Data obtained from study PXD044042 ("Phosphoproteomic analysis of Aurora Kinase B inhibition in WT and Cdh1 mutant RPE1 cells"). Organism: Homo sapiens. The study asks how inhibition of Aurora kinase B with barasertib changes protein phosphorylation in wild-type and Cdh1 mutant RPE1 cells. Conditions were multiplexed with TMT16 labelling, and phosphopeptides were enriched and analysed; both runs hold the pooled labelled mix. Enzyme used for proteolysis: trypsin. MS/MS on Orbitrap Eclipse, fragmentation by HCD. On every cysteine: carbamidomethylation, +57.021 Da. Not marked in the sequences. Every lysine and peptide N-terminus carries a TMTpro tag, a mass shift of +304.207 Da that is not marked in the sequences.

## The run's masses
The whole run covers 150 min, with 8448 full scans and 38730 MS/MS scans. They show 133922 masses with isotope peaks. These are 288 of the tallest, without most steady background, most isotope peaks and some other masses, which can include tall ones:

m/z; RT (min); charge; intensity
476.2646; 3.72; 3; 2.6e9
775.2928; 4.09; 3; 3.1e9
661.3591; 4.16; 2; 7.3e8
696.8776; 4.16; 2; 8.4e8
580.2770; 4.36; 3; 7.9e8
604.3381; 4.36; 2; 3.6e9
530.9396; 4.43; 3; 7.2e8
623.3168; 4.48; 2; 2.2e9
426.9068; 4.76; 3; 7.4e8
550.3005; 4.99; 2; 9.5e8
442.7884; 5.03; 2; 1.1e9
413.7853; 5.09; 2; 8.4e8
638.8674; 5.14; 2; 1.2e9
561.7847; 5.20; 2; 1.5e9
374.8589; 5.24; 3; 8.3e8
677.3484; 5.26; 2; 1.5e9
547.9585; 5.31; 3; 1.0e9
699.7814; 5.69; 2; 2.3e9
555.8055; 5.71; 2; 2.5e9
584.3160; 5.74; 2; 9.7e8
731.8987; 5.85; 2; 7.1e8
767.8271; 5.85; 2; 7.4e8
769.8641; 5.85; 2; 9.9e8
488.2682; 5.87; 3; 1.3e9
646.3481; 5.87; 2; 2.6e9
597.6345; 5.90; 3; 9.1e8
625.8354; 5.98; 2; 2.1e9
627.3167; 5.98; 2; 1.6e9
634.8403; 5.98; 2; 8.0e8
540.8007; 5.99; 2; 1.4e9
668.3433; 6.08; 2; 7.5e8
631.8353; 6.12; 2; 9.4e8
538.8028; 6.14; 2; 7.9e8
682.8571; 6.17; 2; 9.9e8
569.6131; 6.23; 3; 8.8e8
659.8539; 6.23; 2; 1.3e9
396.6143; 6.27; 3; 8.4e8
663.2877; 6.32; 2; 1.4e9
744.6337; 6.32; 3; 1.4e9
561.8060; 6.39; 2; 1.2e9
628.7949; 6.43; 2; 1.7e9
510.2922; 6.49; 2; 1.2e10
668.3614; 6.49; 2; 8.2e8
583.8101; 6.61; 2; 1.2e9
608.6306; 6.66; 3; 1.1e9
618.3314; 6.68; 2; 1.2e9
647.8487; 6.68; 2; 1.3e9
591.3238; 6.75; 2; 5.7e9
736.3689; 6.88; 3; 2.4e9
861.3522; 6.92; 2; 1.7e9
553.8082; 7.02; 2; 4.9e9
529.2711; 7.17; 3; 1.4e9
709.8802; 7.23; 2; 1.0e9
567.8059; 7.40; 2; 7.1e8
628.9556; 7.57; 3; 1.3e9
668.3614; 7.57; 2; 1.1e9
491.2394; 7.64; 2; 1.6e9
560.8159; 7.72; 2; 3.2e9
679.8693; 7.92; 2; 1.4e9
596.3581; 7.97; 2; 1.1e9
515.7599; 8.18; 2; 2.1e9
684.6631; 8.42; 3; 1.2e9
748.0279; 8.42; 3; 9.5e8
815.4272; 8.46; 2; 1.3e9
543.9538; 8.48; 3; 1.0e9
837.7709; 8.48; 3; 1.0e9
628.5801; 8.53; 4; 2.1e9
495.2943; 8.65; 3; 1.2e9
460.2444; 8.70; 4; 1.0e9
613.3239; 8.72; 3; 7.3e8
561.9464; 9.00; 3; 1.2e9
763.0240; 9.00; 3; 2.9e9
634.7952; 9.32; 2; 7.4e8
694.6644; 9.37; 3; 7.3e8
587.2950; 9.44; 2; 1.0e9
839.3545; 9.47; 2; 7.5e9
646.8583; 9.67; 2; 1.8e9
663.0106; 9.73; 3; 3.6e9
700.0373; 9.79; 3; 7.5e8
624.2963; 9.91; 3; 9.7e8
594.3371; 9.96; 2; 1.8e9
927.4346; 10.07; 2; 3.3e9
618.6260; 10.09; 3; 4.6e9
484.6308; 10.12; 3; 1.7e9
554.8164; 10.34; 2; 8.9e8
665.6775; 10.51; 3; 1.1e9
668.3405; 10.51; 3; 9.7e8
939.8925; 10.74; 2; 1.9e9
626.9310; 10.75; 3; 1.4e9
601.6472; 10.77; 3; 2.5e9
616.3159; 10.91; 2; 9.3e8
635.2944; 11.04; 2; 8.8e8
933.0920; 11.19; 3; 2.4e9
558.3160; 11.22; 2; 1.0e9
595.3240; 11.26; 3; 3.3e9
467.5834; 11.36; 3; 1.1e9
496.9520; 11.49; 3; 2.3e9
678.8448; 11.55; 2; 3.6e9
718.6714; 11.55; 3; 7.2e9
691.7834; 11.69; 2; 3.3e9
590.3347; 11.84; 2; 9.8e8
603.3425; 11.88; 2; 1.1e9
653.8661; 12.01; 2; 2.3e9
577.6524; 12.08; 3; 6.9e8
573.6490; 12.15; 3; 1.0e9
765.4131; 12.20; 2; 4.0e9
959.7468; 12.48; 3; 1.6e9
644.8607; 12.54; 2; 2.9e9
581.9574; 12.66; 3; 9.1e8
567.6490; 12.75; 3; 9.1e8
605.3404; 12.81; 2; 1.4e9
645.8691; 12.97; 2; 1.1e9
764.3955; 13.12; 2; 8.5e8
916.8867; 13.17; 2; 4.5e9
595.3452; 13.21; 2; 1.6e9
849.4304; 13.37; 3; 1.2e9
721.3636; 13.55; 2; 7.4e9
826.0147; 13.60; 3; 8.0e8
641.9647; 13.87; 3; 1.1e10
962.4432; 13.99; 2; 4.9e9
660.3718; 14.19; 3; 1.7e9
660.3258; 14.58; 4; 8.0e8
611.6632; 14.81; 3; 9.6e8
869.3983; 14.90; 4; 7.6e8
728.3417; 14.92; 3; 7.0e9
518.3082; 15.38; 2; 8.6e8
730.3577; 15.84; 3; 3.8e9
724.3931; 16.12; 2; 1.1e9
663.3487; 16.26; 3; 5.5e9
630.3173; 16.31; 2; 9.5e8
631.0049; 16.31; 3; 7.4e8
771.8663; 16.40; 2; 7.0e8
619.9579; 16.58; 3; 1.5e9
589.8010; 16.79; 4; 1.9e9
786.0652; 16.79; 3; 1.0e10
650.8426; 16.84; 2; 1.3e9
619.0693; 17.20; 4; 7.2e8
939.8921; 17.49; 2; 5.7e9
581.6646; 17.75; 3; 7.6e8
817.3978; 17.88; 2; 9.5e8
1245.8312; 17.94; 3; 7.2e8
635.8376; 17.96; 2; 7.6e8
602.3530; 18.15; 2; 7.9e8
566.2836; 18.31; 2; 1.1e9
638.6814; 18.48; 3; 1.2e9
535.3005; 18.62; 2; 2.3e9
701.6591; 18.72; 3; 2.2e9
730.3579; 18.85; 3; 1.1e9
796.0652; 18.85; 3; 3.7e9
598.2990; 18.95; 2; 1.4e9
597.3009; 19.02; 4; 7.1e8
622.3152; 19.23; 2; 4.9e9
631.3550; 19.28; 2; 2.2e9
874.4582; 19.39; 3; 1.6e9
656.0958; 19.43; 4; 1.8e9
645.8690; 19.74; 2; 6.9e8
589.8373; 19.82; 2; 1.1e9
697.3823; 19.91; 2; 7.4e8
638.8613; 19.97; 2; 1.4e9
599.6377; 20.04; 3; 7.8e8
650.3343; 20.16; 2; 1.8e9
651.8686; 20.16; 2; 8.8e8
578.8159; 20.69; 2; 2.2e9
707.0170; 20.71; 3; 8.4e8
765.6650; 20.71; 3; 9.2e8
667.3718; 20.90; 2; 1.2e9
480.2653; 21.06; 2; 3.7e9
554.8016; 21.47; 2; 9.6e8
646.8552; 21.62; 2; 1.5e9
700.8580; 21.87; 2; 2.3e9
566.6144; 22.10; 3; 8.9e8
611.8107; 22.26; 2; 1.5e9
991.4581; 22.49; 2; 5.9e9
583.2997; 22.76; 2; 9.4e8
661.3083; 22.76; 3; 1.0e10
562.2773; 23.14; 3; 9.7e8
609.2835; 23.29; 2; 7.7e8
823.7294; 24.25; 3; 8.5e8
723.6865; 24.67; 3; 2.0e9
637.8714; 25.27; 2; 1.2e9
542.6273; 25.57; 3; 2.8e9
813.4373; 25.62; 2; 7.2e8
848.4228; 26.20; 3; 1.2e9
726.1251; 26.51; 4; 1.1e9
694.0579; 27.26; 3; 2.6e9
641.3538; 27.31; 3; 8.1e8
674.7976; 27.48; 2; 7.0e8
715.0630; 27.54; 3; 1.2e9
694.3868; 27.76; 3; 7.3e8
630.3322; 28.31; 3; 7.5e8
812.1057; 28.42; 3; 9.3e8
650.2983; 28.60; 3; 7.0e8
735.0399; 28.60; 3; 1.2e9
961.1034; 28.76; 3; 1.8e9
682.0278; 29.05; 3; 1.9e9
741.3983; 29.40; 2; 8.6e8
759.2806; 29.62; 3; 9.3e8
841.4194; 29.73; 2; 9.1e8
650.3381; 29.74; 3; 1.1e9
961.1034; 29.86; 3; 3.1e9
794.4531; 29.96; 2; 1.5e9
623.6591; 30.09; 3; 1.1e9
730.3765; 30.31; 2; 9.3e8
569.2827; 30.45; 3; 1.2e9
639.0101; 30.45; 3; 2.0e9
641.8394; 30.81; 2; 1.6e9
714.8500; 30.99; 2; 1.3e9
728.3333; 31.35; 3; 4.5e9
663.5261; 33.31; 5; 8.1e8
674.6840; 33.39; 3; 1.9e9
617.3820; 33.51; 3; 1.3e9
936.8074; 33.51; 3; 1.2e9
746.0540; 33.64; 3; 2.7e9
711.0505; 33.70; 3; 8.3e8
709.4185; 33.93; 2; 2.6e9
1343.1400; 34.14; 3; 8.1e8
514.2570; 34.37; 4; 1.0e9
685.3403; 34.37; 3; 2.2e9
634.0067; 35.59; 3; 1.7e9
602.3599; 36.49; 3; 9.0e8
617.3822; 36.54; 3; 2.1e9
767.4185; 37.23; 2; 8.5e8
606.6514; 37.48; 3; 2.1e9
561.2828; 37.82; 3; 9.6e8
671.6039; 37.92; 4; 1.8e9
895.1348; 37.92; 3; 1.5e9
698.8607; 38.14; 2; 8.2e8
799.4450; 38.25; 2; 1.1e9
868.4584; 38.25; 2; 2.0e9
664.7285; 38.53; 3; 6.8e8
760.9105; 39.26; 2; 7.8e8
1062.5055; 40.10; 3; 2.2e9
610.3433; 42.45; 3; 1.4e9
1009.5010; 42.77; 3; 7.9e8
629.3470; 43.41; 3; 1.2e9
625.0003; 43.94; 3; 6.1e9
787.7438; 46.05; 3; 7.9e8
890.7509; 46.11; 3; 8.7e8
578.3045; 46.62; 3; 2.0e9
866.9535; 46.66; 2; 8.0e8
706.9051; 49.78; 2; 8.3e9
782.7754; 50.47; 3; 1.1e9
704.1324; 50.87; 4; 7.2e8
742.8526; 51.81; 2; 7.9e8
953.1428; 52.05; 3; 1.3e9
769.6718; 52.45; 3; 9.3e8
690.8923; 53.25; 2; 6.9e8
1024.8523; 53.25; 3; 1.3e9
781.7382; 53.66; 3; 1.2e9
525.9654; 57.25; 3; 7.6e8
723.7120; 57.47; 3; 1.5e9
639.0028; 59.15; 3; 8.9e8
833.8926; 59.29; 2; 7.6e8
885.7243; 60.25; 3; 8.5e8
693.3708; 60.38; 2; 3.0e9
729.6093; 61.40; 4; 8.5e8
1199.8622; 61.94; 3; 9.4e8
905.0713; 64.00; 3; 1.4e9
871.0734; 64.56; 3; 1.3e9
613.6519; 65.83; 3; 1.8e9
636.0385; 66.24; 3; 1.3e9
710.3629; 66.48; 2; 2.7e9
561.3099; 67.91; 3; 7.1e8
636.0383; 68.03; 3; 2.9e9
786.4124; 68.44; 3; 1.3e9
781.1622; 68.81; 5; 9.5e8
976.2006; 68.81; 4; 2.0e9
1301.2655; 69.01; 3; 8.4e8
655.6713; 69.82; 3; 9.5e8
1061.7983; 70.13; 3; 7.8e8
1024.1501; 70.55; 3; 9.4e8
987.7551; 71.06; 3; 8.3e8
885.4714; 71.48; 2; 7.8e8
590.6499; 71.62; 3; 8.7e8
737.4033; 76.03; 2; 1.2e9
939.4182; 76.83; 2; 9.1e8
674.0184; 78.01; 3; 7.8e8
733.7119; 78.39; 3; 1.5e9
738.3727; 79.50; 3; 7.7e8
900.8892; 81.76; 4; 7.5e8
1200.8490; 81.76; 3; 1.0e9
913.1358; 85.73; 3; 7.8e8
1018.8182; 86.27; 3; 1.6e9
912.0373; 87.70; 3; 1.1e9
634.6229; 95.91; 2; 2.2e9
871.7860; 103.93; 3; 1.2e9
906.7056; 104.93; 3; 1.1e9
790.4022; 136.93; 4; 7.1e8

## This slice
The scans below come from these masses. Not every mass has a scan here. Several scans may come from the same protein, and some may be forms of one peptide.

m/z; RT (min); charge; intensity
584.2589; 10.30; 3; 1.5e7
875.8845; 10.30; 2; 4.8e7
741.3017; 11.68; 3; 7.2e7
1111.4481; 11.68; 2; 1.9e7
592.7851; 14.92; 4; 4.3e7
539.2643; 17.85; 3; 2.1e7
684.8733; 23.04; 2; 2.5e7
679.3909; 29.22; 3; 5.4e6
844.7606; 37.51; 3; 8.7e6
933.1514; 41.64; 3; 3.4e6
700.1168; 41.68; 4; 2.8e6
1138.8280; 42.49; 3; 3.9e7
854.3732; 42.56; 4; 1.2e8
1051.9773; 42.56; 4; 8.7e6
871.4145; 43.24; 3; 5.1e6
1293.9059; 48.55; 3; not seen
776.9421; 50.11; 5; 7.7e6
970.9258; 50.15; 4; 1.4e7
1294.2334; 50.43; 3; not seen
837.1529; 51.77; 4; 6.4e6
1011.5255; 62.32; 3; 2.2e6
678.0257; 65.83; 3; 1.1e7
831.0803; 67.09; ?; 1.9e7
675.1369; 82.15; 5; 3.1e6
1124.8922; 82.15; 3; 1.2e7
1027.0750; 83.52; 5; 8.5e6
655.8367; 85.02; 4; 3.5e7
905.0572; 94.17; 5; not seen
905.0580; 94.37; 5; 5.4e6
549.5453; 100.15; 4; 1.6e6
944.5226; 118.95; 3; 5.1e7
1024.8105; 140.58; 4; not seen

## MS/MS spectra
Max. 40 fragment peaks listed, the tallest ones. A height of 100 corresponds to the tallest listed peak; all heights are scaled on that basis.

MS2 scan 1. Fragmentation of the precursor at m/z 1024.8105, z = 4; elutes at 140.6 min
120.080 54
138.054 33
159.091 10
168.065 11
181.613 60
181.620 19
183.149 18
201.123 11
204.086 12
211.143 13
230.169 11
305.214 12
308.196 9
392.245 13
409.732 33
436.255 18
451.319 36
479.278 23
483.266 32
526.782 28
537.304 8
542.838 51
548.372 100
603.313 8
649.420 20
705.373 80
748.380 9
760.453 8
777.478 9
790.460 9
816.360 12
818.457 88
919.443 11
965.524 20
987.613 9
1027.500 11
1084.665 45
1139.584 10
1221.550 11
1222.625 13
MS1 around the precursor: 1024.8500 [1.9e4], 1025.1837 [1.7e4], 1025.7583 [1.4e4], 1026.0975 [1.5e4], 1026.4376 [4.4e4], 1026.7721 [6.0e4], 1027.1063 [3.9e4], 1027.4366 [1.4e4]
Sequence: SSPELFSSTVLPLPADS[Phospho]PTHQPLLLPPLQTPK
How sure: low
Other possibilities: SSPELFSST[Phospho]VLPLPADSPTHQPLLLPPLQTPK (very low); SSPELFSSTVLPLPADSPT[Phospho]HQPLLLPPLQTPK (very low); SSPELFSS[Phospho]TVLPLPADSPTHQPLLLPPLQTPK (very low)
Same sequence; the site is what is uncertain.
Source protein: Putative Polycomb group protein ASXL2 (ASXL2, Q76L83)
Matched peaks (first sequence): 120.080 -> imm. F; 183.149 -> int LP-CO; 201.123 -> int TV; 211.143 -> int LP; 305.214 -> intact tag; 308.196 -> int PLP; 392.245 -> b1; 436.255 -> int PPLQ; 451.319 -> y1; 479.278 -> b2; 537.304 -> int PPLQT; 542.838 -> y7++; 548.372 -> y2; 649.420 -> y3; 705.373 -> b4; 760.453 -> y4-NH3; 777.478 -> y4; 790.460 -> a5; 818.457 -> b5; 965.524 -> b6; 987.613 -> y6; 1084.665 -> y7; 1139.584 -> b8; 1222.625 -> b9-H2O

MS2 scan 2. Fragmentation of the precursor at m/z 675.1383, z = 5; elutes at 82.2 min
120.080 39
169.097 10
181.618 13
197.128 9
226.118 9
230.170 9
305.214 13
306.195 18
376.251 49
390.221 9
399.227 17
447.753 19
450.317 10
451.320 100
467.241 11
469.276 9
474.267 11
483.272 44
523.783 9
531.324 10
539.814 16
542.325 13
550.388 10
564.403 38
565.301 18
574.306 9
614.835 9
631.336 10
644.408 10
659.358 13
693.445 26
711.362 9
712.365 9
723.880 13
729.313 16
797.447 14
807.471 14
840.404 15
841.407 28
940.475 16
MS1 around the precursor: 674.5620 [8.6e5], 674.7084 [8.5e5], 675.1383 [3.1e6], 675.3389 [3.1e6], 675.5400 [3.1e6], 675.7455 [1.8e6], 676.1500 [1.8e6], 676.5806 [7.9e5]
Sequence: APS[Phospho]PTGPALISGAS[Phospho]PVHCAADGTVELK
How sure: low
Other possibilities: APS[Phospho]PTGPALIS[Phospho]GASPVHCAADGTVELK (very low); APS[Phospho]PTGPALISGASPVHCAADGT[Phospho]VELK (very low)
Same sequence; the site is what is uncertain.
Source protein: Putative Polycomb group protein ASXL2 (ASXL2, Q76L83), if the peptide is right
Matched peaks (first sequence): 226.118 -> int GPA; 305.214 -> intact tag; 376.251 -> b1; 451.320 -> y1; 542.325 -> b3-H3PO4; 564.403 -> y2; 693.445 -> y3; 797.447 -> b6-H3PO4

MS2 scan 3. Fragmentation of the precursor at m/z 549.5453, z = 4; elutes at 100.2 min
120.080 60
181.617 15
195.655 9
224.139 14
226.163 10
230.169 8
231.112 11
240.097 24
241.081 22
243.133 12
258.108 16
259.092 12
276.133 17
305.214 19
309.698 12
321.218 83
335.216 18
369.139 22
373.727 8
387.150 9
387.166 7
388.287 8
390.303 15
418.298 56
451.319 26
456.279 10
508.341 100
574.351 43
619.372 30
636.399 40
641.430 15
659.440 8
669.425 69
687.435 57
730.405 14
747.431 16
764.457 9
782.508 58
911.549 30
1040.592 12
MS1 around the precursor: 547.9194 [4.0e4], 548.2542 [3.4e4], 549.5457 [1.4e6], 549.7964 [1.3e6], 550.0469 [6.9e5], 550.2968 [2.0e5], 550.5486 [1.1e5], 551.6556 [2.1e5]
Sequence: ISS[Phospho]LLEEQFQQGK
How sure: medium
Other possibilities: IS[Phospho]SLLEEQFQQGK (very low)
Same sequence; the site is what is uncertain.
Source protein: Small ribosomal subunit protein eS8 (RPS8, P62241)
Matched peaks (first sequence): 120.080 -> imm. F; 226.163 -> y1++; 240.097 -> int EQ-H2O; 241.081 -> int EE-H2O; 243.133 -> int LE; 258.108 -> int EQ; 259.092 -> int EE; 276.133 -> int QF; 305.214 -> intact tag; 369.139 -> int EEQ-H2O; 387.150 -> int EEQ; 390.303 -> a1; 418.298 -> b1; 451.319 -> y1; 508.341 -> y2; 574.351 -> b3-H3PO4; 619.372 -> y3-NH3; 636.399 -> y3; 687.435 -> b4-H3PO4; 747.431 -> y4-NH3; 764.457 -> y4

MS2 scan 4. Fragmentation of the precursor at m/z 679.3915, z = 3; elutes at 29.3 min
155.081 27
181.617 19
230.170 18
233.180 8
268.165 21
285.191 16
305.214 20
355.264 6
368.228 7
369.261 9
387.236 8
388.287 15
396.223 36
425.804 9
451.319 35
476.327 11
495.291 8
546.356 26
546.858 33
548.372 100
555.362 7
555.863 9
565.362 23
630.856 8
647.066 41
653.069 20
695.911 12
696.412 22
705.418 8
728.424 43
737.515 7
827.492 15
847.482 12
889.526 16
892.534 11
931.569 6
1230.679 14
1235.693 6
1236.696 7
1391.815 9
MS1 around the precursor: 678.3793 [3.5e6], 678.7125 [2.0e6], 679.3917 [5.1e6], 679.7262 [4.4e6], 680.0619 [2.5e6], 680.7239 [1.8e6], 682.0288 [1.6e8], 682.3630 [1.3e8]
Sequence: KLTAS[Phospho]PSDPK
How sure: high
Source protein: Putative Polycomb group protein ASXL2 (ASXL2, Q76L83)
Matched peaks: 305.214 -> intact tag; 369.261 -> b1++; 425.804 -> b2++; 451.319 -> y1; 476.327 -> b3++; 546.356 -> b5-H3PO4++; 546.858 -> b5-H3PO4++ iso1; 548.372 -> y2; 695.911 -> b8-H3PO4++; 737.515 -> b1; 847.482 -> y5

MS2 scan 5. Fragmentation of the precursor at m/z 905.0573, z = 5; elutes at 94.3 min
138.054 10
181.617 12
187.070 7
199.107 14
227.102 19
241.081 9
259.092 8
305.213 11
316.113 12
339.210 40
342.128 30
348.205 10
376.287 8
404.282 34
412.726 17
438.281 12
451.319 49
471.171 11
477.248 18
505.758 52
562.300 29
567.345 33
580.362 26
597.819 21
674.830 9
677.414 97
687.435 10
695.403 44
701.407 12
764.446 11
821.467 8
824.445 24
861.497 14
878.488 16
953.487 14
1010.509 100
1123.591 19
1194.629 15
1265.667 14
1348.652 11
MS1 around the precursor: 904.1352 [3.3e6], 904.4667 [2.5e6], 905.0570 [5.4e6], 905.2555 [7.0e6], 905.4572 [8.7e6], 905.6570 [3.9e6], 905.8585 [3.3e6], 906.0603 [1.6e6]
Sequence: VYQEEGLAAVCTPALRPPS[Phospho]PGPVLSQAPEDEGGSPEK
How sure: low
Other possibilities: VYQEEGLAAVCT[Phospho]PALRPPSPGPVLSQAPEDEGGSPEK (very low); VYQEEGLAAVCTPALRPPSPGPVLS[Phospho]QAPEDEGGSPEK (very low)
Same sequence; the site is what is uncertain.
Source protein: Sterol regulatory element-binding protein cleavage-activating protein (SCAP, Q12770)
Matched peaks (first sequence): 187.070 -> int EG; 199.107 -> int TP; 227.102 -> int PE; 241.081 -> int EE-H2O; 259.092 -> int EE; 305.213 -> intact tag; 316.113 -> int EEG; 339.210 -> y3++; 342.128 -> int PED; 376.287 -> a1; 404.282 -> b1; 438.281 -> int PALR; 451.319 -> y1; 471.171 -> int PEDE; 567.345 -> b2; 580.362 -> y2; 674.830 -> y10++; 677.414 -> y3; 695.403 -> b3; 764.446 -> y4; 821.467 -> y5; 824.445 -> b4; 878.488 -> y6; 953.487 -> b5; 1010.509 -> b6; 1123.591 -> b7; 1194.629 -> b8; 1265.667 -> b9; 1348.652 -> y10

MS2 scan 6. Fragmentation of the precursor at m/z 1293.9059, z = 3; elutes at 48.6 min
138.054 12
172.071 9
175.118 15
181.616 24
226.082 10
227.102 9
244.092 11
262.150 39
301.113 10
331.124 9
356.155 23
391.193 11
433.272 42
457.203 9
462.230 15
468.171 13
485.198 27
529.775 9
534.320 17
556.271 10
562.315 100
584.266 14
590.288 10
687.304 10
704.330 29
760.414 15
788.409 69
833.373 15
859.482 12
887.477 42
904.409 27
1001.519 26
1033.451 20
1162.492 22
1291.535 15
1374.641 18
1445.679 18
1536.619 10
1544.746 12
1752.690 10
Sequence: QEPEVNGGSGDAVPSGNEVSENMEEEAENQAESR
How sure: high
Source protein: Nuclear autoantigenic sperm protein (NASP, P49321)
Matched peaks: 172.071 -> int NG; 175.118 -> y1; 226.082 -> int NE-H2O; 227.102 -> int EP; 244.092 -> int NE; 262.150 -> y2; 301.113 -> int GNE; 331.124 -> int SEN; 356.155 -> int PSGN; 391.193 -> y3; 433.272 -> b1; 462.230 -> y4; 485.198 -> int PSGNE; 534.320 -> a2; 562.315 -> b2; 584.266 -> int PSGNEV; 590.288 -> y5; 687.304 -> y6-NH3; 704.330 -> y6; 760.414 -> a4; 788.409 -> b4; 833.373 -> y7; 859.482 -> a5; 887.477 -> b5; 904.409 -> y8; 1001.519 -> b6; 1033.451 -> y9; 1162.492 -> y10; 1291.535 -> y11; 1374.641 -> b11; 1445.679 -> b12; 1536.619 -> y13; 1544.746 -> b13; 1752.690 -> y15

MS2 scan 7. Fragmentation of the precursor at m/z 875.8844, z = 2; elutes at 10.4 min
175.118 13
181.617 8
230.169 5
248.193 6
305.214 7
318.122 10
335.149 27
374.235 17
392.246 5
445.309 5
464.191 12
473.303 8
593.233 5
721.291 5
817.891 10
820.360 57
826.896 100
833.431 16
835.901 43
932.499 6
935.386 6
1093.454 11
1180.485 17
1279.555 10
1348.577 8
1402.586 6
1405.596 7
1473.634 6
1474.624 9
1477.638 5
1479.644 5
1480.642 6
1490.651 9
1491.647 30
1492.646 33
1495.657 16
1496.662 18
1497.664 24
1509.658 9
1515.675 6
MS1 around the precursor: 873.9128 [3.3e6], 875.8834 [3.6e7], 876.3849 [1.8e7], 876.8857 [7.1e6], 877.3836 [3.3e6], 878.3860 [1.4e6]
Sequence: S[Phospho]VSGTDVQEECR
How sure: high
Source protein: Nuclear autoantigenic sperm protein (NASP, P49321)
Matched peaks: 175.118 -> y1; 305.214 -> intact tag; 318.122 -> y2-NH3; 335.149 -> y2; 464.191 -> y3; 473.303 -> b2-H3PO4; 593.233 -> y4; 721.291 -> y5; 820.360 -> y6; 826.896 -> precursor-H3PO4++; 833.431 -> b6-H3PO4; 932.499 -> b7-H3PO4; 935.386 -> y7; 1093.454 -> y9; 1180.485 -> y10; 1279.555 -> y11

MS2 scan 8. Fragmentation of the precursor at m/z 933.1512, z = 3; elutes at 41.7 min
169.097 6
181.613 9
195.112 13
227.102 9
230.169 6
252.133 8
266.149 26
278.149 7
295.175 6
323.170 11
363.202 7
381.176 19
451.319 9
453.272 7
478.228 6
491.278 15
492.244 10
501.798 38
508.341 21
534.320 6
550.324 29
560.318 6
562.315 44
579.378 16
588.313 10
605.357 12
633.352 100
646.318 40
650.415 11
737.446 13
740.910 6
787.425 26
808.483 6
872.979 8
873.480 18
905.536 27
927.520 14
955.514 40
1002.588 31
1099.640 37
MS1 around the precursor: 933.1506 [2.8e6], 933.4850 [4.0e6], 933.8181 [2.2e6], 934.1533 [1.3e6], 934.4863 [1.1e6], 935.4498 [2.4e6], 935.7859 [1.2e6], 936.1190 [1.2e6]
Sequence: GEAAPGPAPPAPEAT[Phospho]PPPASAAGK
How sure: high
Source protein: Ribosome biogenesis protein SLX9 homolog (SLX9, Q9NSI2)
Matched peaks: 169.097 -> int AP; 195.112 -> int PP; 227.102 -> int PE; 252.133 -> int PGP; 266.149 -> int PAP; 323.170 -> int APGP; 363.202 -> int PAPP; 451.319 -> y1; 453.272 -> y7++; 491.278 -> b2; 492.244 -> int PPAPE; 501.798 -> y8++; 508.341 -> y2; 534.320 -> a3; 550.324 -> y9++; 562.315 -> b3; 579.378 -> y3; 605.357 -> a4; 633.352 -> b4; 650.415 -> y4; 737.446 -> y5; 787.425 -> b6; 808.483 -> y6; 872.979 -> y16-H3PO4++; 905.536 -> y7; 927.520 -> a8; 955.514 -> b8; 1002.588 -> y8; 1099.640 -> y9

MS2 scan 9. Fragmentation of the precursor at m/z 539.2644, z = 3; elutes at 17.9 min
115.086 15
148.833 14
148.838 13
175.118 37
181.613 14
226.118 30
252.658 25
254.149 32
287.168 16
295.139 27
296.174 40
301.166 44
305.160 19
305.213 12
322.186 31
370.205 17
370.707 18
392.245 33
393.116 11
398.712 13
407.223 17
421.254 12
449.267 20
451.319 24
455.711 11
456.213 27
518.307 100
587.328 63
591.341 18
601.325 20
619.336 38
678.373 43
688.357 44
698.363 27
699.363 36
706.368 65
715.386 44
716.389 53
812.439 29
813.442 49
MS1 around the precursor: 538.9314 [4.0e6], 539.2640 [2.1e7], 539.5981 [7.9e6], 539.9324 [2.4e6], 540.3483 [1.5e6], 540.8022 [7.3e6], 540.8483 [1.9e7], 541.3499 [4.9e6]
Sequence: no reliable match

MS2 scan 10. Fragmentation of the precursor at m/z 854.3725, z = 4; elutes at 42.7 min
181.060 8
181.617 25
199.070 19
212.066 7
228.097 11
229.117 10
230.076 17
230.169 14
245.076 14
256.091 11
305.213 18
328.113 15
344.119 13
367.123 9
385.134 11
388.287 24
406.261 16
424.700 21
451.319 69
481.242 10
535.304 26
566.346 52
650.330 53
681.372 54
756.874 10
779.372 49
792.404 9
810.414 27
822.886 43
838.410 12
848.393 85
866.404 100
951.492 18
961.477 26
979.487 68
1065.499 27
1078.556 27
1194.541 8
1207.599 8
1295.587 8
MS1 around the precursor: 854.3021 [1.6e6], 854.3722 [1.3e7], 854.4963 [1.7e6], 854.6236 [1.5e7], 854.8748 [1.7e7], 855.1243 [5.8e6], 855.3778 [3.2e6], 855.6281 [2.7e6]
Sequence: TEDESLVENNDNIDETEGS[Phospho]EEDDK
How sure: fairly high
Source protein: a variant or close relative of Nuclear autoantigenic sperm protein (NASP, P49321)
Matched peaks: 229.117 -> int VE; 230.076 -> int ND; 245.076 -> int ED; 305.213 -> intact tag; 344.119 -> int NND; 406.261 -> b1; 451.319 -> y1; 535.304 -> b2; 566.346 -> y2; 650.330 -> b3; 681.372 -> y3; 779.372 -> b4; 792.404 -> y4-H2O; 810.414 -> y4; 838.410 -> a5; 848.393 -> b5-H2O; 866.404 -> b5; 951.492 -> a6; 961.477 -> b6-H2O; 979.487 -> b6; 1065.499 -> y7-H3PO4; 1078.556 -> b7; 1194.541 -> y8-H3PO4; 1207.599 -> b8; 1295.587 -> y9-H3PO4

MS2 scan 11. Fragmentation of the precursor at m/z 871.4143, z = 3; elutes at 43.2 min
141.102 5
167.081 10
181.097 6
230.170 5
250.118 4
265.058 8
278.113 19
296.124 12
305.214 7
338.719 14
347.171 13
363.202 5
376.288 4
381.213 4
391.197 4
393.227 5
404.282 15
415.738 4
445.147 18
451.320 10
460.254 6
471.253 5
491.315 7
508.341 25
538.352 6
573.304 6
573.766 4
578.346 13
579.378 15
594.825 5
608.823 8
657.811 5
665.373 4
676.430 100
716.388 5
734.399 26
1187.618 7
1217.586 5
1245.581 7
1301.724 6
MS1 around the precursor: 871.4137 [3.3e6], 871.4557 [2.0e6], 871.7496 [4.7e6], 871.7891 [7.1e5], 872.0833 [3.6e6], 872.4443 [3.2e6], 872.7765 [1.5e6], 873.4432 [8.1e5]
Sequence: VSSSS[Phospho]PQSGCPS[Phospho]PTIPAGK
How sure: medium
Other possibilities: VSSSS[Phospho]PQS[Phospho]GCPSPTIPAGK (very low); VSSSS[Phospho]PQSGCPSPT[Phospho]IPAGK (very low)
Same sequence; the site is what is uncertain.
Source protein: Putative Polycomb group protein ASXL2 (ASXL2, Q76L83)
Matched peaks (first sequence): 265.058 -> int S[Phospho]P; 305.214 -> intact tag; 338.719 -> y4++; 376.288 -> a1; 404.282 -> b1; 451.320 -> y1; 491.315 -> b2; 508.341 -> y2; 578.346 -> b3; 579.378 -> y3; 665.373 -> b4; 676.430 -> y4; 734.399 -> b5-H3PO4

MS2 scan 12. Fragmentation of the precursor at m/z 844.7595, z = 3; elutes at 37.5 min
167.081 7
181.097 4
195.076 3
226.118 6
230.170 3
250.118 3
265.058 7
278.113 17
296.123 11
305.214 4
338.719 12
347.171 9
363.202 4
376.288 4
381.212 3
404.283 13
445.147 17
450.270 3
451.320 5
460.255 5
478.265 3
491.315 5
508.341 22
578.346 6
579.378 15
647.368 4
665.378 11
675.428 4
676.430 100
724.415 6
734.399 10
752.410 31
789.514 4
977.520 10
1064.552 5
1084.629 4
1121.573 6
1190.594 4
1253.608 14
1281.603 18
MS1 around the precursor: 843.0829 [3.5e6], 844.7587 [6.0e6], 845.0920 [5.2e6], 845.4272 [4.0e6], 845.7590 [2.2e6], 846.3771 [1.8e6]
Sequence: VSSSSPQSGCPS[Phospho]PTIPAGK
How sure: fairly high
Other possibilities: VSSSSPQSGCPSPT[Phospho]IPAGK (very low)
Same sequence; the site is what is uncertain.
Source protein: Putative Polycomb group protein ASXL2 (ASXL2, Q76L83)
Matched peaks (first sequence): 226.118 -> int PQ; 265.058 -> int PS[Phospho]; 305.214 -> intact tag; 338.719 -> y4++; 376.288 -> a1; 404.283 -> b1; 451.320 -> y1; 491.315 -> b2; 508.341 -> y2; 578.346 -> b3; 579.378 -> y3; 647.368 -> b4-H2O; 665.378 -> b4; 676.430 -> y4; 724.415 -> a5; 734.399 -> b5-H2O; 752.410 -> b5; 789.514 -> y5; 977.520 -> b7; 1064.552 -> b8; 1121.573 -> b9; 1253.608 -> a10; 1281.603 -> b10

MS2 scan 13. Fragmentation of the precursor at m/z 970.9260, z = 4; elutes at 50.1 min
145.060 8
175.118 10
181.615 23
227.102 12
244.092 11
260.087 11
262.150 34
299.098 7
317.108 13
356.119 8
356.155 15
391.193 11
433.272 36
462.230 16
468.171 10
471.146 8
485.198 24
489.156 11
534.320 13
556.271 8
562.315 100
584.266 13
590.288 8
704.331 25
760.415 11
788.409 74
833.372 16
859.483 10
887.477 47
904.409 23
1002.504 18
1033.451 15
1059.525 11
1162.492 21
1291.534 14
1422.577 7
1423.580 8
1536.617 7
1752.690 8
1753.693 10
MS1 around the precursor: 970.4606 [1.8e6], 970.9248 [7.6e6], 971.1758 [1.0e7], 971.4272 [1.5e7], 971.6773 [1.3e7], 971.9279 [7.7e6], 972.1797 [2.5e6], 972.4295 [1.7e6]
Against scan 6, this peptide measures about 0.98 Da heavier. The peaks in common include scan 6's y6, y7, y8, y9, y10, y11, y13 and y15. Moved by the same mass: scan 6's b6 to 1002.504.
Sequence: QEPEVN[Deamidated]GGSGDAVPSGNEVSENMEEEAENQAESR
How sure: high
Source protein: Nuclear autoantigenic sperm protein (NASP, P49321)
Matched peaks: 145.060 -> int GS; 175.118 -> y1; 227.102 -> int EP; 244.092 -> int NE; 260.087 -> int SGD; 262.150 -> y2; 317.108 -> int N[Deamidated]GGS; 356.155 -> int PSGN; 391.193 -> y3; 433.272 -> b1; 462.230 -> y4; 485.198 -> int PSGNE; 534.320 -> a2; 562.315 -> b2; 584.266 -> int PSGNEV; 590.288 -> y5; 704.331 -> y6; 760.415 -> a4; 788.409 -> b4; 833.372 -> y7; 859.483 -> a5; 887.477 -> b5; 904.409 -> y8; 1002.504 -> b6; 1033.451 -> y9; 1059.525 -> b7; 1162.492 -> y10; 1291.534 -> y11; 1422.577 -> y12; 1423.580 -> y12 iso1; 1536.617 -> y13; 1752.690 -> y15; 1753.693 -> y15 iso1

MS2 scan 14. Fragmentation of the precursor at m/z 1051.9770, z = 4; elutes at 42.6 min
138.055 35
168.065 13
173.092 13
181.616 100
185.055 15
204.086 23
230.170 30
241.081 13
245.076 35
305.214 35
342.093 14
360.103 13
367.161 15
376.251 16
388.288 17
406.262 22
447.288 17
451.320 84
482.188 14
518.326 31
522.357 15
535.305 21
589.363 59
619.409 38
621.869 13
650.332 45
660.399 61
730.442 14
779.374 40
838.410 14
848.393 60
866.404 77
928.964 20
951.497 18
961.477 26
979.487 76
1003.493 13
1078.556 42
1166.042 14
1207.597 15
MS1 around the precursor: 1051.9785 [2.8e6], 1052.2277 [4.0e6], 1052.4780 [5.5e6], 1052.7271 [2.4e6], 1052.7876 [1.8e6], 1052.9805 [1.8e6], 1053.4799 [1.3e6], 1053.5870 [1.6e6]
Sequence: TEDESLVENNDNIDETEGS[Phospho]EEDDKENDK
How sure: low
Other possibilities: TEDESLVENNDNIDET[Phospho]EGSEEDDKENDK (low)
Same sequence; the site is what is uncertain.
Source protein: a variant or close relative of Nuclear autoantigenic sperm protein (NASP, P49321)
Matched peaks (first sequence): 245.076 -> int ED; 305.214 -> intact tag; 342.093 -> int EDD-H2O; 360.103 -> int EDD; 406.262 -> b1; 451.320 -> y1; 535.305 -> b2; 650.332 -> b3; 779.374 -> b4; 838.410 -> a5; 848.393 -> b5-H2O; 866.404 -> b5; 951.497 -> a6; 961.477 -> b6-H2O; 979.487 -> b6; 1078.556 -> b7; 1207.597 -> b8

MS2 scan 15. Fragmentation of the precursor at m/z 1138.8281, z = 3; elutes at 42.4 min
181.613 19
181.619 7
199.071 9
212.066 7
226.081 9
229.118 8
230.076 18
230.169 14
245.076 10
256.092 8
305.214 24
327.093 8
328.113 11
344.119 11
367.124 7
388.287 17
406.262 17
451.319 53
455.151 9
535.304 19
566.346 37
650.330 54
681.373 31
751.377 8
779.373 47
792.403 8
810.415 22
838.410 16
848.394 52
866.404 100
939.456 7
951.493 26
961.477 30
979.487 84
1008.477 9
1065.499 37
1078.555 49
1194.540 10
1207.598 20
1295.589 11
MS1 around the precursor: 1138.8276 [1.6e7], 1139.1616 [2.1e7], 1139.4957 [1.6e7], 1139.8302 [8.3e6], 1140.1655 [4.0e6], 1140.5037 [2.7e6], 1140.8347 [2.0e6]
The same neutral mass as scan 10, at another charge and at about the same time. The peaks in common include scan 10's b5, b6, b7, b8, y1, y2, y3 and y4.
Sequence: TEDESLVENNDNIDETEGS[Phospho]EEDDK
How sure: high
Source protein: a variant or close relative of Nuclear autoantigenic sperm protein (NASP, P49321)
Matched peaks: 229.118 -> int VE; 230.076 -> int ND; 245.076 -> int ED; 305.214 -> intact tag; 344.119 -> int NND; 406.262 -> b1; 451.319 -> y1; 535.304 -> b2; 566.346 -> y2; 650.330 -> b3; 681.373 -> y3; 751.377 -> a4; 779.373 -> b4; 792.403 -> y4-H2O; 810.415 -> y4; 838.410 -> a5; 848.394 -> b5-H2O; 866.404 -> b5; 939.456 -> y5; 951.493 -> a6; 961.477 -> b6-H2O; 979.487 -> b6; 1008.477 -> y6-H3PO4; 1065.499 -> y7-H3PO4; 1078.555 -> b7; 1194.540 -> y8-H3PO4; 1207.598 -> b8; 1295.589 -> y9-H3PO4

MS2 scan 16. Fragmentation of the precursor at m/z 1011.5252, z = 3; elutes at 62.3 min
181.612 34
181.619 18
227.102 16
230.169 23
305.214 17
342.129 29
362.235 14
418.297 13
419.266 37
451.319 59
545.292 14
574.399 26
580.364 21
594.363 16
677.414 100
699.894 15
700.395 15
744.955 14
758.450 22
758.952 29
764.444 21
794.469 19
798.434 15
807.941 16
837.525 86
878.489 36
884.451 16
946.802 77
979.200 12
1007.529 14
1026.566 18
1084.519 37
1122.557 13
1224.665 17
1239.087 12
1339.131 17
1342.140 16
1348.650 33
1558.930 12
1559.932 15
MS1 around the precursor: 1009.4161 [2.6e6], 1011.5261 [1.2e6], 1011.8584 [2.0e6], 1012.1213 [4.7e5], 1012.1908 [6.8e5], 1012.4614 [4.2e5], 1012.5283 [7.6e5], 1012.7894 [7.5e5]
Sequence: LRPPS[Phospho]PGPVLSQAPEDEGGSPEK
How sure: high
Source protein: Sterol regulatory element-binding protein cleavage-activating protein (SCAP, Q12770)
Matched peaks: 227.102 -> int PE; 305.214 -> intact tag; 342.129 -> int PED; 418.297 -> b1; 419.266 -> b5-H3PO4++; 451.319 -> y1; 545.292 -> b7++; 574.399 -> b2; 580.364 -> y2; 594.363 -> b9-H3PO4++; 677.414 -> y3; 699.894 -> b10++; 700.395 -> b10++ iso1; 758.450 -> b12-H3PO4++; 758.952 -> b12-H3PO4++ iso1; 764.444 -> y4; 798.434 -> b12-H2O++; 837.525 -> b5-H3PO4; 878.489 -> y6; 1007.529 -> y7; 1122.557 -> y8; 1348.650 -> y10

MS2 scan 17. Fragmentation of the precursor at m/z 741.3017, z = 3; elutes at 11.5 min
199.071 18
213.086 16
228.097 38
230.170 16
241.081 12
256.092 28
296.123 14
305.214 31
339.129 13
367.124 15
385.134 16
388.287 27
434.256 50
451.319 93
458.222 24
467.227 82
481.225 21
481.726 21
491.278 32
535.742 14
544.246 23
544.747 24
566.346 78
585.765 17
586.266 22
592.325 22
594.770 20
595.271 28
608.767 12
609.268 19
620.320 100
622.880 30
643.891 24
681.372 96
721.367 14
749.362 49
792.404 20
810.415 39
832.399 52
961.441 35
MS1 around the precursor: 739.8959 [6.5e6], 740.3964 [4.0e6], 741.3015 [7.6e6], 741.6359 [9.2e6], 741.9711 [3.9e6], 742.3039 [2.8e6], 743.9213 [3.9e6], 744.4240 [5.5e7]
Sequence: EGEET[Phospho]EGS[Phospho]EEDDK
How sure: high
Source protein: Nuclear autoantigenic sperm protein (NASP, P49321)
Matched peaks: 305.214 -> intact tag; 434.256 -> b1; 451.319 -> y1; 491.278 -> b2; 566.346 -> y2; 592.325 -> a3; 620.320 -> b3; 681.372 -> y3; 721.367 -> a4; 749.362 -> b4; 792.404 -> y4-H2O; 810.415 -> y4; 832.399 -> b5-H3PO4; 961.441 -> b6-H3PO4

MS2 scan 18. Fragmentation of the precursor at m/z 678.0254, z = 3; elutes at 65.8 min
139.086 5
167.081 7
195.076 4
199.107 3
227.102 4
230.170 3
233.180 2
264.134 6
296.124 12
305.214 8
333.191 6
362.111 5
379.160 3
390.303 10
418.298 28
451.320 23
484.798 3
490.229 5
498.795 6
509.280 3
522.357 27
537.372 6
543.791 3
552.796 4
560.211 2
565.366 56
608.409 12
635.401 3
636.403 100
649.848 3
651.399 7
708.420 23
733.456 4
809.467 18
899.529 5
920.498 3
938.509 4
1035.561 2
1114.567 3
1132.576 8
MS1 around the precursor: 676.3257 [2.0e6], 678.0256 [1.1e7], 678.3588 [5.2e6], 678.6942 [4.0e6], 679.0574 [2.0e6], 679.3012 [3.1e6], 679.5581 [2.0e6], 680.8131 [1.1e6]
Sequence: LFAPPS[Phospho]PETGEAK
How sure: high
Source protein: PR domain zinc finger protein 8 (PRDM8, Q9NQV8)
Matched peaks: 199.107 -> int PE-CO; 227.102 -> int PE; 305.214 -> intact tag; 362.111 -> int PPS[Phospho]; 390.303 -> a1; 418.298 -> b1; 451.320 -> y1; 509.280 -> y7-H2O++; 522.357 -> y2; 537.372 -> a2; 552.796 -> y8-H3PO4++; 565.366 -> b2; 608.409 -> a3; 636.403 -> b3; 649.848 -> y10-H3PO4++; 651.399 -> y3; 708.420 -> y4; 733.456 -> b4; 809.467 -> y5; 899.529 -> b6-H3PO4; 920.498 -> y6-H2O; 938.509 -> y6; 1035.561 -> y7

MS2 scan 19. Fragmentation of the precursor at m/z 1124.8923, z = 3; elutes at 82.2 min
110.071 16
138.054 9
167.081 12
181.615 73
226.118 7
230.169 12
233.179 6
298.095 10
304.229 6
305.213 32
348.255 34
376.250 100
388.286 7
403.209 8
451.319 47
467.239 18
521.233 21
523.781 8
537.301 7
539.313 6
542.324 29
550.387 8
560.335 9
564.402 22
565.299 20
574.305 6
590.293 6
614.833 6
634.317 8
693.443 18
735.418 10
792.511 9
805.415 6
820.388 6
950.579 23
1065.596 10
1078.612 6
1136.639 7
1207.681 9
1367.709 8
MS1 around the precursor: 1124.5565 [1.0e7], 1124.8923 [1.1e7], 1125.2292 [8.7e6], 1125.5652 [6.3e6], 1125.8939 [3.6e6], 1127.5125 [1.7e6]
Sequence: APS[Phospho]PTGPALISGAS[Phospho]PVHCAADGTVELK via the M+1 peak
How sure: low
Other possibilities: APS[Phospho]PTGPALIS[Phospho]GASPVHCAADGTVELK via the M+1 peak (very low); APSPT[Phospho]GPALISGAS[Phospho]PVHCAADGTVELK via the M+1 peak (very low); APSPT[Phospho]GPALIS[Phospho]GASPVHCAADGTVELK via the M+1 peak (very low)
Same sequence; the site is what is uncertain.
Source protein: Putative Polycomb group protein ASXL2 (ASXL2, Q76L83)
Matched peaks (first sequence): 110.071 -> imm. H; 226.118 -> int GPA; 298.095 -> int HC; 305.213 -> intact tag; 348.255 -> a1; 376.250 -> b1; 451.319 -> y1; 537.301 -> int PTGPAL; 539.313 -> int PALISG; 542.324 -> b3-H3PO4; 564.402 -> y2; 693.443 -> y3; 792.511 -> y4; 820.388 -> b5-H2O; 950.579 -> y6; 1078.612 -> b9-H3PO4; 1136.639 -> y8; 1207.681 -> y9; 1367.709 -> y10

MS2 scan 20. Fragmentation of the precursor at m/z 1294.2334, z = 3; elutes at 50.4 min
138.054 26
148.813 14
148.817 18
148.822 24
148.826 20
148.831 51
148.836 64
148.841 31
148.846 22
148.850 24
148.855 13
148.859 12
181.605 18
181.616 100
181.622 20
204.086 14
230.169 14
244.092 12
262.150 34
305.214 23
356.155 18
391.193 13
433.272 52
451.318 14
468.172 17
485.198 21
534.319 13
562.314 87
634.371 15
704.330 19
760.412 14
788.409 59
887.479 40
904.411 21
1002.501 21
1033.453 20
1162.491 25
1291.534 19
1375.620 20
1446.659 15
The same neutral mass as scan 13, at another charge and at about the same time. The peaks in common include scan 13's b6, y2, y3, y6, y8, y9, y10 and y11.
Sequence: QEPEVN[Deamidated]GGSGDAVPSGNEVSENMEEEAENQAESR
How sure: fairly high
Source protein: Nuclear autoantigenic sperm protein (NASP, P49321)
Matched peaks: 244.092 -> int NE; 262.150 -> y2; 305.214 -> intact tag; 356.155 -> int PSGN; 391.193 -> y3; 433.272 -> b1; 485.198 -> int PSGNE; 534.319 -> a2; 562.314 -> b2; 704.330 -> y6; 760.412 -> a4; 788.409 -> b4; 887.479 -> b5; 904.411 -> y8; 1002.501 -> b6; 1033.453 -> y9; 1162.491 -> y10; 1291.534 -> y11; 1375.620 -> b11; 1446.659 -> b12

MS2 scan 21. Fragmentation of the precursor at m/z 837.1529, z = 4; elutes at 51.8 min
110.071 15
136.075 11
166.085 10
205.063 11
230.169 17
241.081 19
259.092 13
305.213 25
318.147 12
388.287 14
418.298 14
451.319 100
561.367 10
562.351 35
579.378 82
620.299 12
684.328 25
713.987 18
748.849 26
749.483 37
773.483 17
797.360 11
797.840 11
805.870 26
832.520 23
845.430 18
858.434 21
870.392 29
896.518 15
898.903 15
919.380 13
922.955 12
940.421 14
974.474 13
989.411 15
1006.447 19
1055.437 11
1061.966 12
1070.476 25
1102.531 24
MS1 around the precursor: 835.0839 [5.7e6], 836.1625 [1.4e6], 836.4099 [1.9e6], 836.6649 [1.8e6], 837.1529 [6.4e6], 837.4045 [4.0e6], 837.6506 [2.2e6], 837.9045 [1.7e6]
Sequence: LNES[Phospho]DEQHQENEGTNQLVM[Oxidation]GIQK
How sure: high
Source protein: Transcription initiation factor TFIID subunit 7 (TAF7, Q15545)
Matched peaks: 110.071 -> imm. H; 205.063 -> int M[Oxidation]G; 305.213 -> intact tag; 318.147 -> int M[Oxidation]GI; 418.298 -> b1; 451.319 -> y1; 561.367 -> y2-H2O; 562.351 -> y2-NH3; 579.378 -> y2; 620.299 -> b8-H3PO4++; 684.328 -> b9-H3PO4++; 748.849 -> b10-H3PO4++; 749.483 -> y4; 797.840 -> b10++; 805.870 -> b11-H3PO4++; 832.520 -> y5-CH4SO; 845.430 -> b5-H3PO4; 870.392 -> b12-H3PO4++; 896.518 -> y5; 898.903 -> b13-H3PO4++; 919.380 -> b12++; 974.474 -> b6-H3PO4; 989.411 -> b14-H2O++; 1006.447 -> b15-H3PO4++; 1055.437 -> b15++; 1070.476 -> b16-H3PO4++; 1102.531 -> b7-H3PO4

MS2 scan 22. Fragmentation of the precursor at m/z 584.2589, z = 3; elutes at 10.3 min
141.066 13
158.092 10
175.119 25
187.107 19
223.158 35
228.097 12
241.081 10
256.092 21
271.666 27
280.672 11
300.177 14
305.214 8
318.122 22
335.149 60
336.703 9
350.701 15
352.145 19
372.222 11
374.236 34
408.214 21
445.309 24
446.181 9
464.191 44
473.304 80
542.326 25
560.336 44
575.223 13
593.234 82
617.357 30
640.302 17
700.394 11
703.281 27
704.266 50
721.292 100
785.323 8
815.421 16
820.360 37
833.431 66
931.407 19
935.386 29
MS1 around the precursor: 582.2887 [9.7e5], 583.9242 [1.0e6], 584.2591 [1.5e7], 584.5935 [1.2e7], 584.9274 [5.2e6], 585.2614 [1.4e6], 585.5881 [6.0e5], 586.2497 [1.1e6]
The same neutral mass as scan 7, in a different charge state and at about the same time. Recurring here: that scan's y1, y2, y3, y4, y5, y6 and y7.
Sequence: S[Phospho]VSGTDVQEECR
How sure: high
Source protein: Nuclear autoantigenic sperm protein (NASP, P49321)
Matched peaks: 158.092 -> y1-NH3; 175.119 -> y1; 187.107 -> int VS; 305.214 -> intact tag; 318.122 -> y2-NH3; 335.149 -> y2; 352.145 -> y5-H2O++; 446.181 -> y3-H2O; 464.191 -> y3; 473.304 -> b2-H3PO4; 560.336 -> b3-H3PO4; 575.223 -> y4-H2O; 593.234 -> y4; 617.357 -> b4-H3PO4; 640.302 -> b3-H2O; 703.281 -> y5-H2O; 704.266 -> y5-NH3; 721.292 -> y5; 820.360 -> y6; 833.431 -> b6-H3PO4; 931.407 -> b6; 935.386 -> y7

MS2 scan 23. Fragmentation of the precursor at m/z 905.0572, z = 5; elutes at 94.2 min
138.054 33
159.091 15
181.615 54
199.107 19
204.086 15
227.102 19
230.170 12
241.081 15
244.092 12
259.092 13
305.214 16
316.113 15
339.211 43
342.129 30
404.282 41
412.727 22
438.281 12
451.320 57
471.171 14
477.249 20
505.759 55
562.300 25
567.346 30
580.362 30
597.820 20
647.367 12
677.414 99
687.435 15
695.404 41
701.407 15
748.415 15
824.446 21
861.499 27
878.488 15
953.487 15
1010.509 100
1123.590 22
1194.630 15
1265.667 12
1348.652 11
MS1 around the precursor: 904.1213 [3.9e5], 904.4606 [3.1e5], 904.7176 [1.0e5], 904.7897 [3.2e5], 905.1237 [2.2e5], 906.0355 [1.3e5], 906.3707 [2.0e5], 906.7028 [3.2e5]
Sequence: VYQEEGLAAVCTPALRPPS[Phospho]PGPVLSQAPEDEGGSPEK
How sure: low
Other possibilities: VYQEEGLAAVCT[Phospho]PALRPPSPGPVLSQAPEDEGGSPEK (very low); VYQEEGLAAVCTPALRPPSPGPVLS[Phospho]QAPEDEGGSPEK (very low)
Same sequence; the site is what is uncertain.
Source protein: Sterol regulatory element-binding protein cleavage-activating protein (SCAP, Q12770)
Matched peaks (first sequence): 199.107 -> int TP; 227.102 -> int PE; 241.081 -> int EE-H2O; 244.092 -> int EGG; 259.092 -> int EE; 305.214 -> intact tag; 316.113 -> int EEG; 339.211 -> y3++; 342.129 -> int PED; 404.282 -> b1; 438.281 -> int PALR; 451.320 -> y1; 471.171 -> int PEDE; 567.346 -> b2; 580.362 -> y2; 677.414 -> y3; 695.404 -> b3; 824.446 -> b4; 878.488 -> y6; 953.487 -> b5; 1010.509 -> b6; 1123.590 -> b7; 1194.630 -> b8; 1265.667 -> b9; 1348.652 -> y10

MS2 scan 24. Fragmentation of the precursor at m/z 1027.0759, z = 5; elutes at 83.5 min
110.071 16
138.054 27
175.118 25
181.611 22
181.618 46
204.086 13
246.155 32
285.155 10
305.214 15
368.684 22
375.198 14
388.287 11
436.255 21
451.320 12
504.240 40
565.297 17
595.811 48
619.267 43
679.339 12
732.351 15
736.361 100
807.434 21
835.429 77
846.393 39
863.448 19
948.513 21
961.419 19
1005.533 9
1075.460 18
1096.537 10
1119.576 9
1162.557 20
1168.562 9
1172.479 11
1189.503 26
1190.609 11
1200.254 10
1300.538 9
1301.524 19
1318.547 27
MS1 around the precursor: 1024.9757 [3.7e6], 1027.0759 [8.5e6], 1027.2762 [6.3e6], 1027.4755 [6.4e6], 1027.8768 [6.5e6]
Sequence: MENGVLGNALEGVHVEEEEGEKTEDES[Phospho]LVENNDNIDEEAR via the M+1 peak
How sure: medium
Other possibilities: MENGVLGNALEGVHVEEEEGEKT[Phospho]EDESLVENNDNIDEEAR via the M+1 peak (very low)
Same sequence; the site is what is uncertain.
Source protein: Nuclear autoantigenic sperm protein (NASP, P49321)
Matched peaks (first sequence): 110.071 -> imm. H; 175.118 -> y1; 246.155 -> y2; 285.155 -> int LGN; 305.214 -> intact tag; 375.198 -> y3; 436.255 -> b1; 504.240 -> y4; 565.297 -> b2; 619.267 -> y5; 679.339 -> b3; 732.351 -> y6; 736.361 -> b4; 807.434 -> a5; 835.429 -> b5; 846.393 -> y7; 863.448 -> b14++; 948.513 -> b6; 961.419 -> y8; 1005.533 -> b7; 1075.460 -> y9; 1119.576 -> b8; 1162.557 -> b19-NH3++; 1172.479 -> y10-NH3; 1189.503 -> y10; 1190.609 -> b9; 1300.538 -> y11-H2O; 1301.524 -> y11-NH3; 1318.547 -> y11

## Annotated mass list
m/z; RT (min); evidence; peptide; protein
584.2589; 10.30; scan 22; S[Phospho]VSGTDVQEECR; NASP
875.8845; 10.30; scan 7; S[Phospho]VSGTDVQEECR; NASP
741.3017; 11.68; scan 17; EGEET[Phospho]EGS[Phospho]EEDDK; NASP
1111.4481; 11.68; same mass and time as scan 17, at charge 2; EGEET[Phospho]EGS[Phospho]EEDDK; NASP
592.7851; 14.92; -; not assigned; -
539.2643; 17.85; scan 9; not assigned; -
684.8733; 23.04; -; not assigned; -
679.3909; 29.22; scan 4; KLTAS[Phospho]PSDPK; ASXL2
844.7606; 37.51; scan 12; VSSSSPQSGCPS[Phospho]PTIPAGK (site uncertain); ASXL2
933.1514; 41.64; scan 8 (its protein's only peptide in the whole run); GEAAPGPAPPAPEAT[Phospho]PPPASAAGK; SLX9 (rests on one peptide)
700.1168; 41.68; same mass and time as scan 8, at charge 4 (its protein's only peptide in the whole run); GEAAPGPAPPAPEAT[Phospho]PPPASAAGK; SLX9 (rests on one peptide)
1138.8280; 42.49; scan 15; TEDESLVENNDNIDETEGS[Phospho]EEDDK; a variant or close relative of NASP
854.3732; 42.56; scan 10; TEDESLVENNDNIDETEGS[Phospho]EEDDK; a variant or close relative of NASP
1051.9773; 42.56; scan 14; TEDESLVENNDNIDETEGS[Phospho]EEDDKENDK (site uncertain); a variant or close relative of NASP
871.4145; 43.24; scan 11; VSSSS[Phospho]PQSGCPS[Phospho]PTIPAGK (site uncertain); ASXL2
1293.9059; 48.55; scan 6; QEPEVNGGSGDAVPSGNEVSENMEEEAENQAESR; NASP
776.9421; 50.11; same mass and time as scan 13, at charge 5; QEPEVN[Deamidated]GGSGDAVPSGNEVSENMEEEAENQAESR; NASP
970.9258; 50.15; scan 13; QEPEVN[Deamidated]GGSGDAVPSGNEVSENMEEEAENQAESR; NASP
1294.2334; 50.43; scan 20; QEPEVN[Deamidated]GGSGDAVPSGNEVSENMEEEAENQAESR; NASP
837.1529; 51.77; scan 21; LNES[Phospho]DEQHQENEGTNQLVM[Oxidation]GIQK; TAF7
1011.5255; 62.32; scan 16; LRPPS[Phospho]PGPVLSQAPEDEGGSPEK; SCAP
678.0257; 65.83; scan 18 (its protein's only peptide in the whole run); LFAPPS[Phospho]PETGEAK; PRDM8 (rests on one peptide)
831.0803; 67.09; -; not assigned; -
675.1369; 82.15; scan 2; APS[Phospho]PTGPALISGAS[Phospho]PVHCAADGTVELK (only a guess); ASXL2, if the peptide is right
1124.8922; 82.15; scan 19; APS[Phospho]PTGPALISGAS[Phospho]PVHCAADGTVELK via the M+1 peak (site uncertain); ASXL2
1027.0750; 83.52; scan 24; MENGVLGNALEGVHVEEEEGEKTEDES[Phospho]LVENNDNIDEEAR via the M+1 peak (site uncertain); NASP
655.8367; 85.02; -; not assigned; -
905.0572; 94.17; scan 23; VYQEEGLAAVCTPALRPPS[Phospho]PGPVLSQAPEDEGGSPEK (site uncertain); SCAP
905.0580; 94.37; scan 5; VYQEEGLAAVCTPALRPPS[Phospho]PGPVLSQAPEDEGGSPEK (site uncertain); SCAP
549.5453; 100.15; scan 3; ISS[Phospho]LLEEQFQQGK (site uncertain); RPS8
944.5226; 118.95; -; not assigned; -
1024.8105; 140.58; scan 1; SSPELFSSTVLPLPADS[Phospho]PTHQPLLLPPLQTPK (site uncertain); ASXL2

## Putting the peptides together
- Scans 1, 4, 11, 12 and 19: 4 peptides of Putative Polycomb group protein ASXL2 (ASXL2, Q76L83). These scans cover residues 135-153, 391-400, 832-858 and 1284-1315 of its 1435 residues. Scan 2 may belong here too.
- Scans 5, 16 and 23: 2 peptides of Sterol regulatory element-binding protein cleavage-activating protein (SCAP, Q12770). These scans cover residues 919-955 of its 1279 residues.
- Scans 6, 7, 10, 13, 14, 15, 17, 20, 22 and 24: 6 peptides of Nuclear autoantigenic sperm protein (NASP, P49321) or of its close relatives.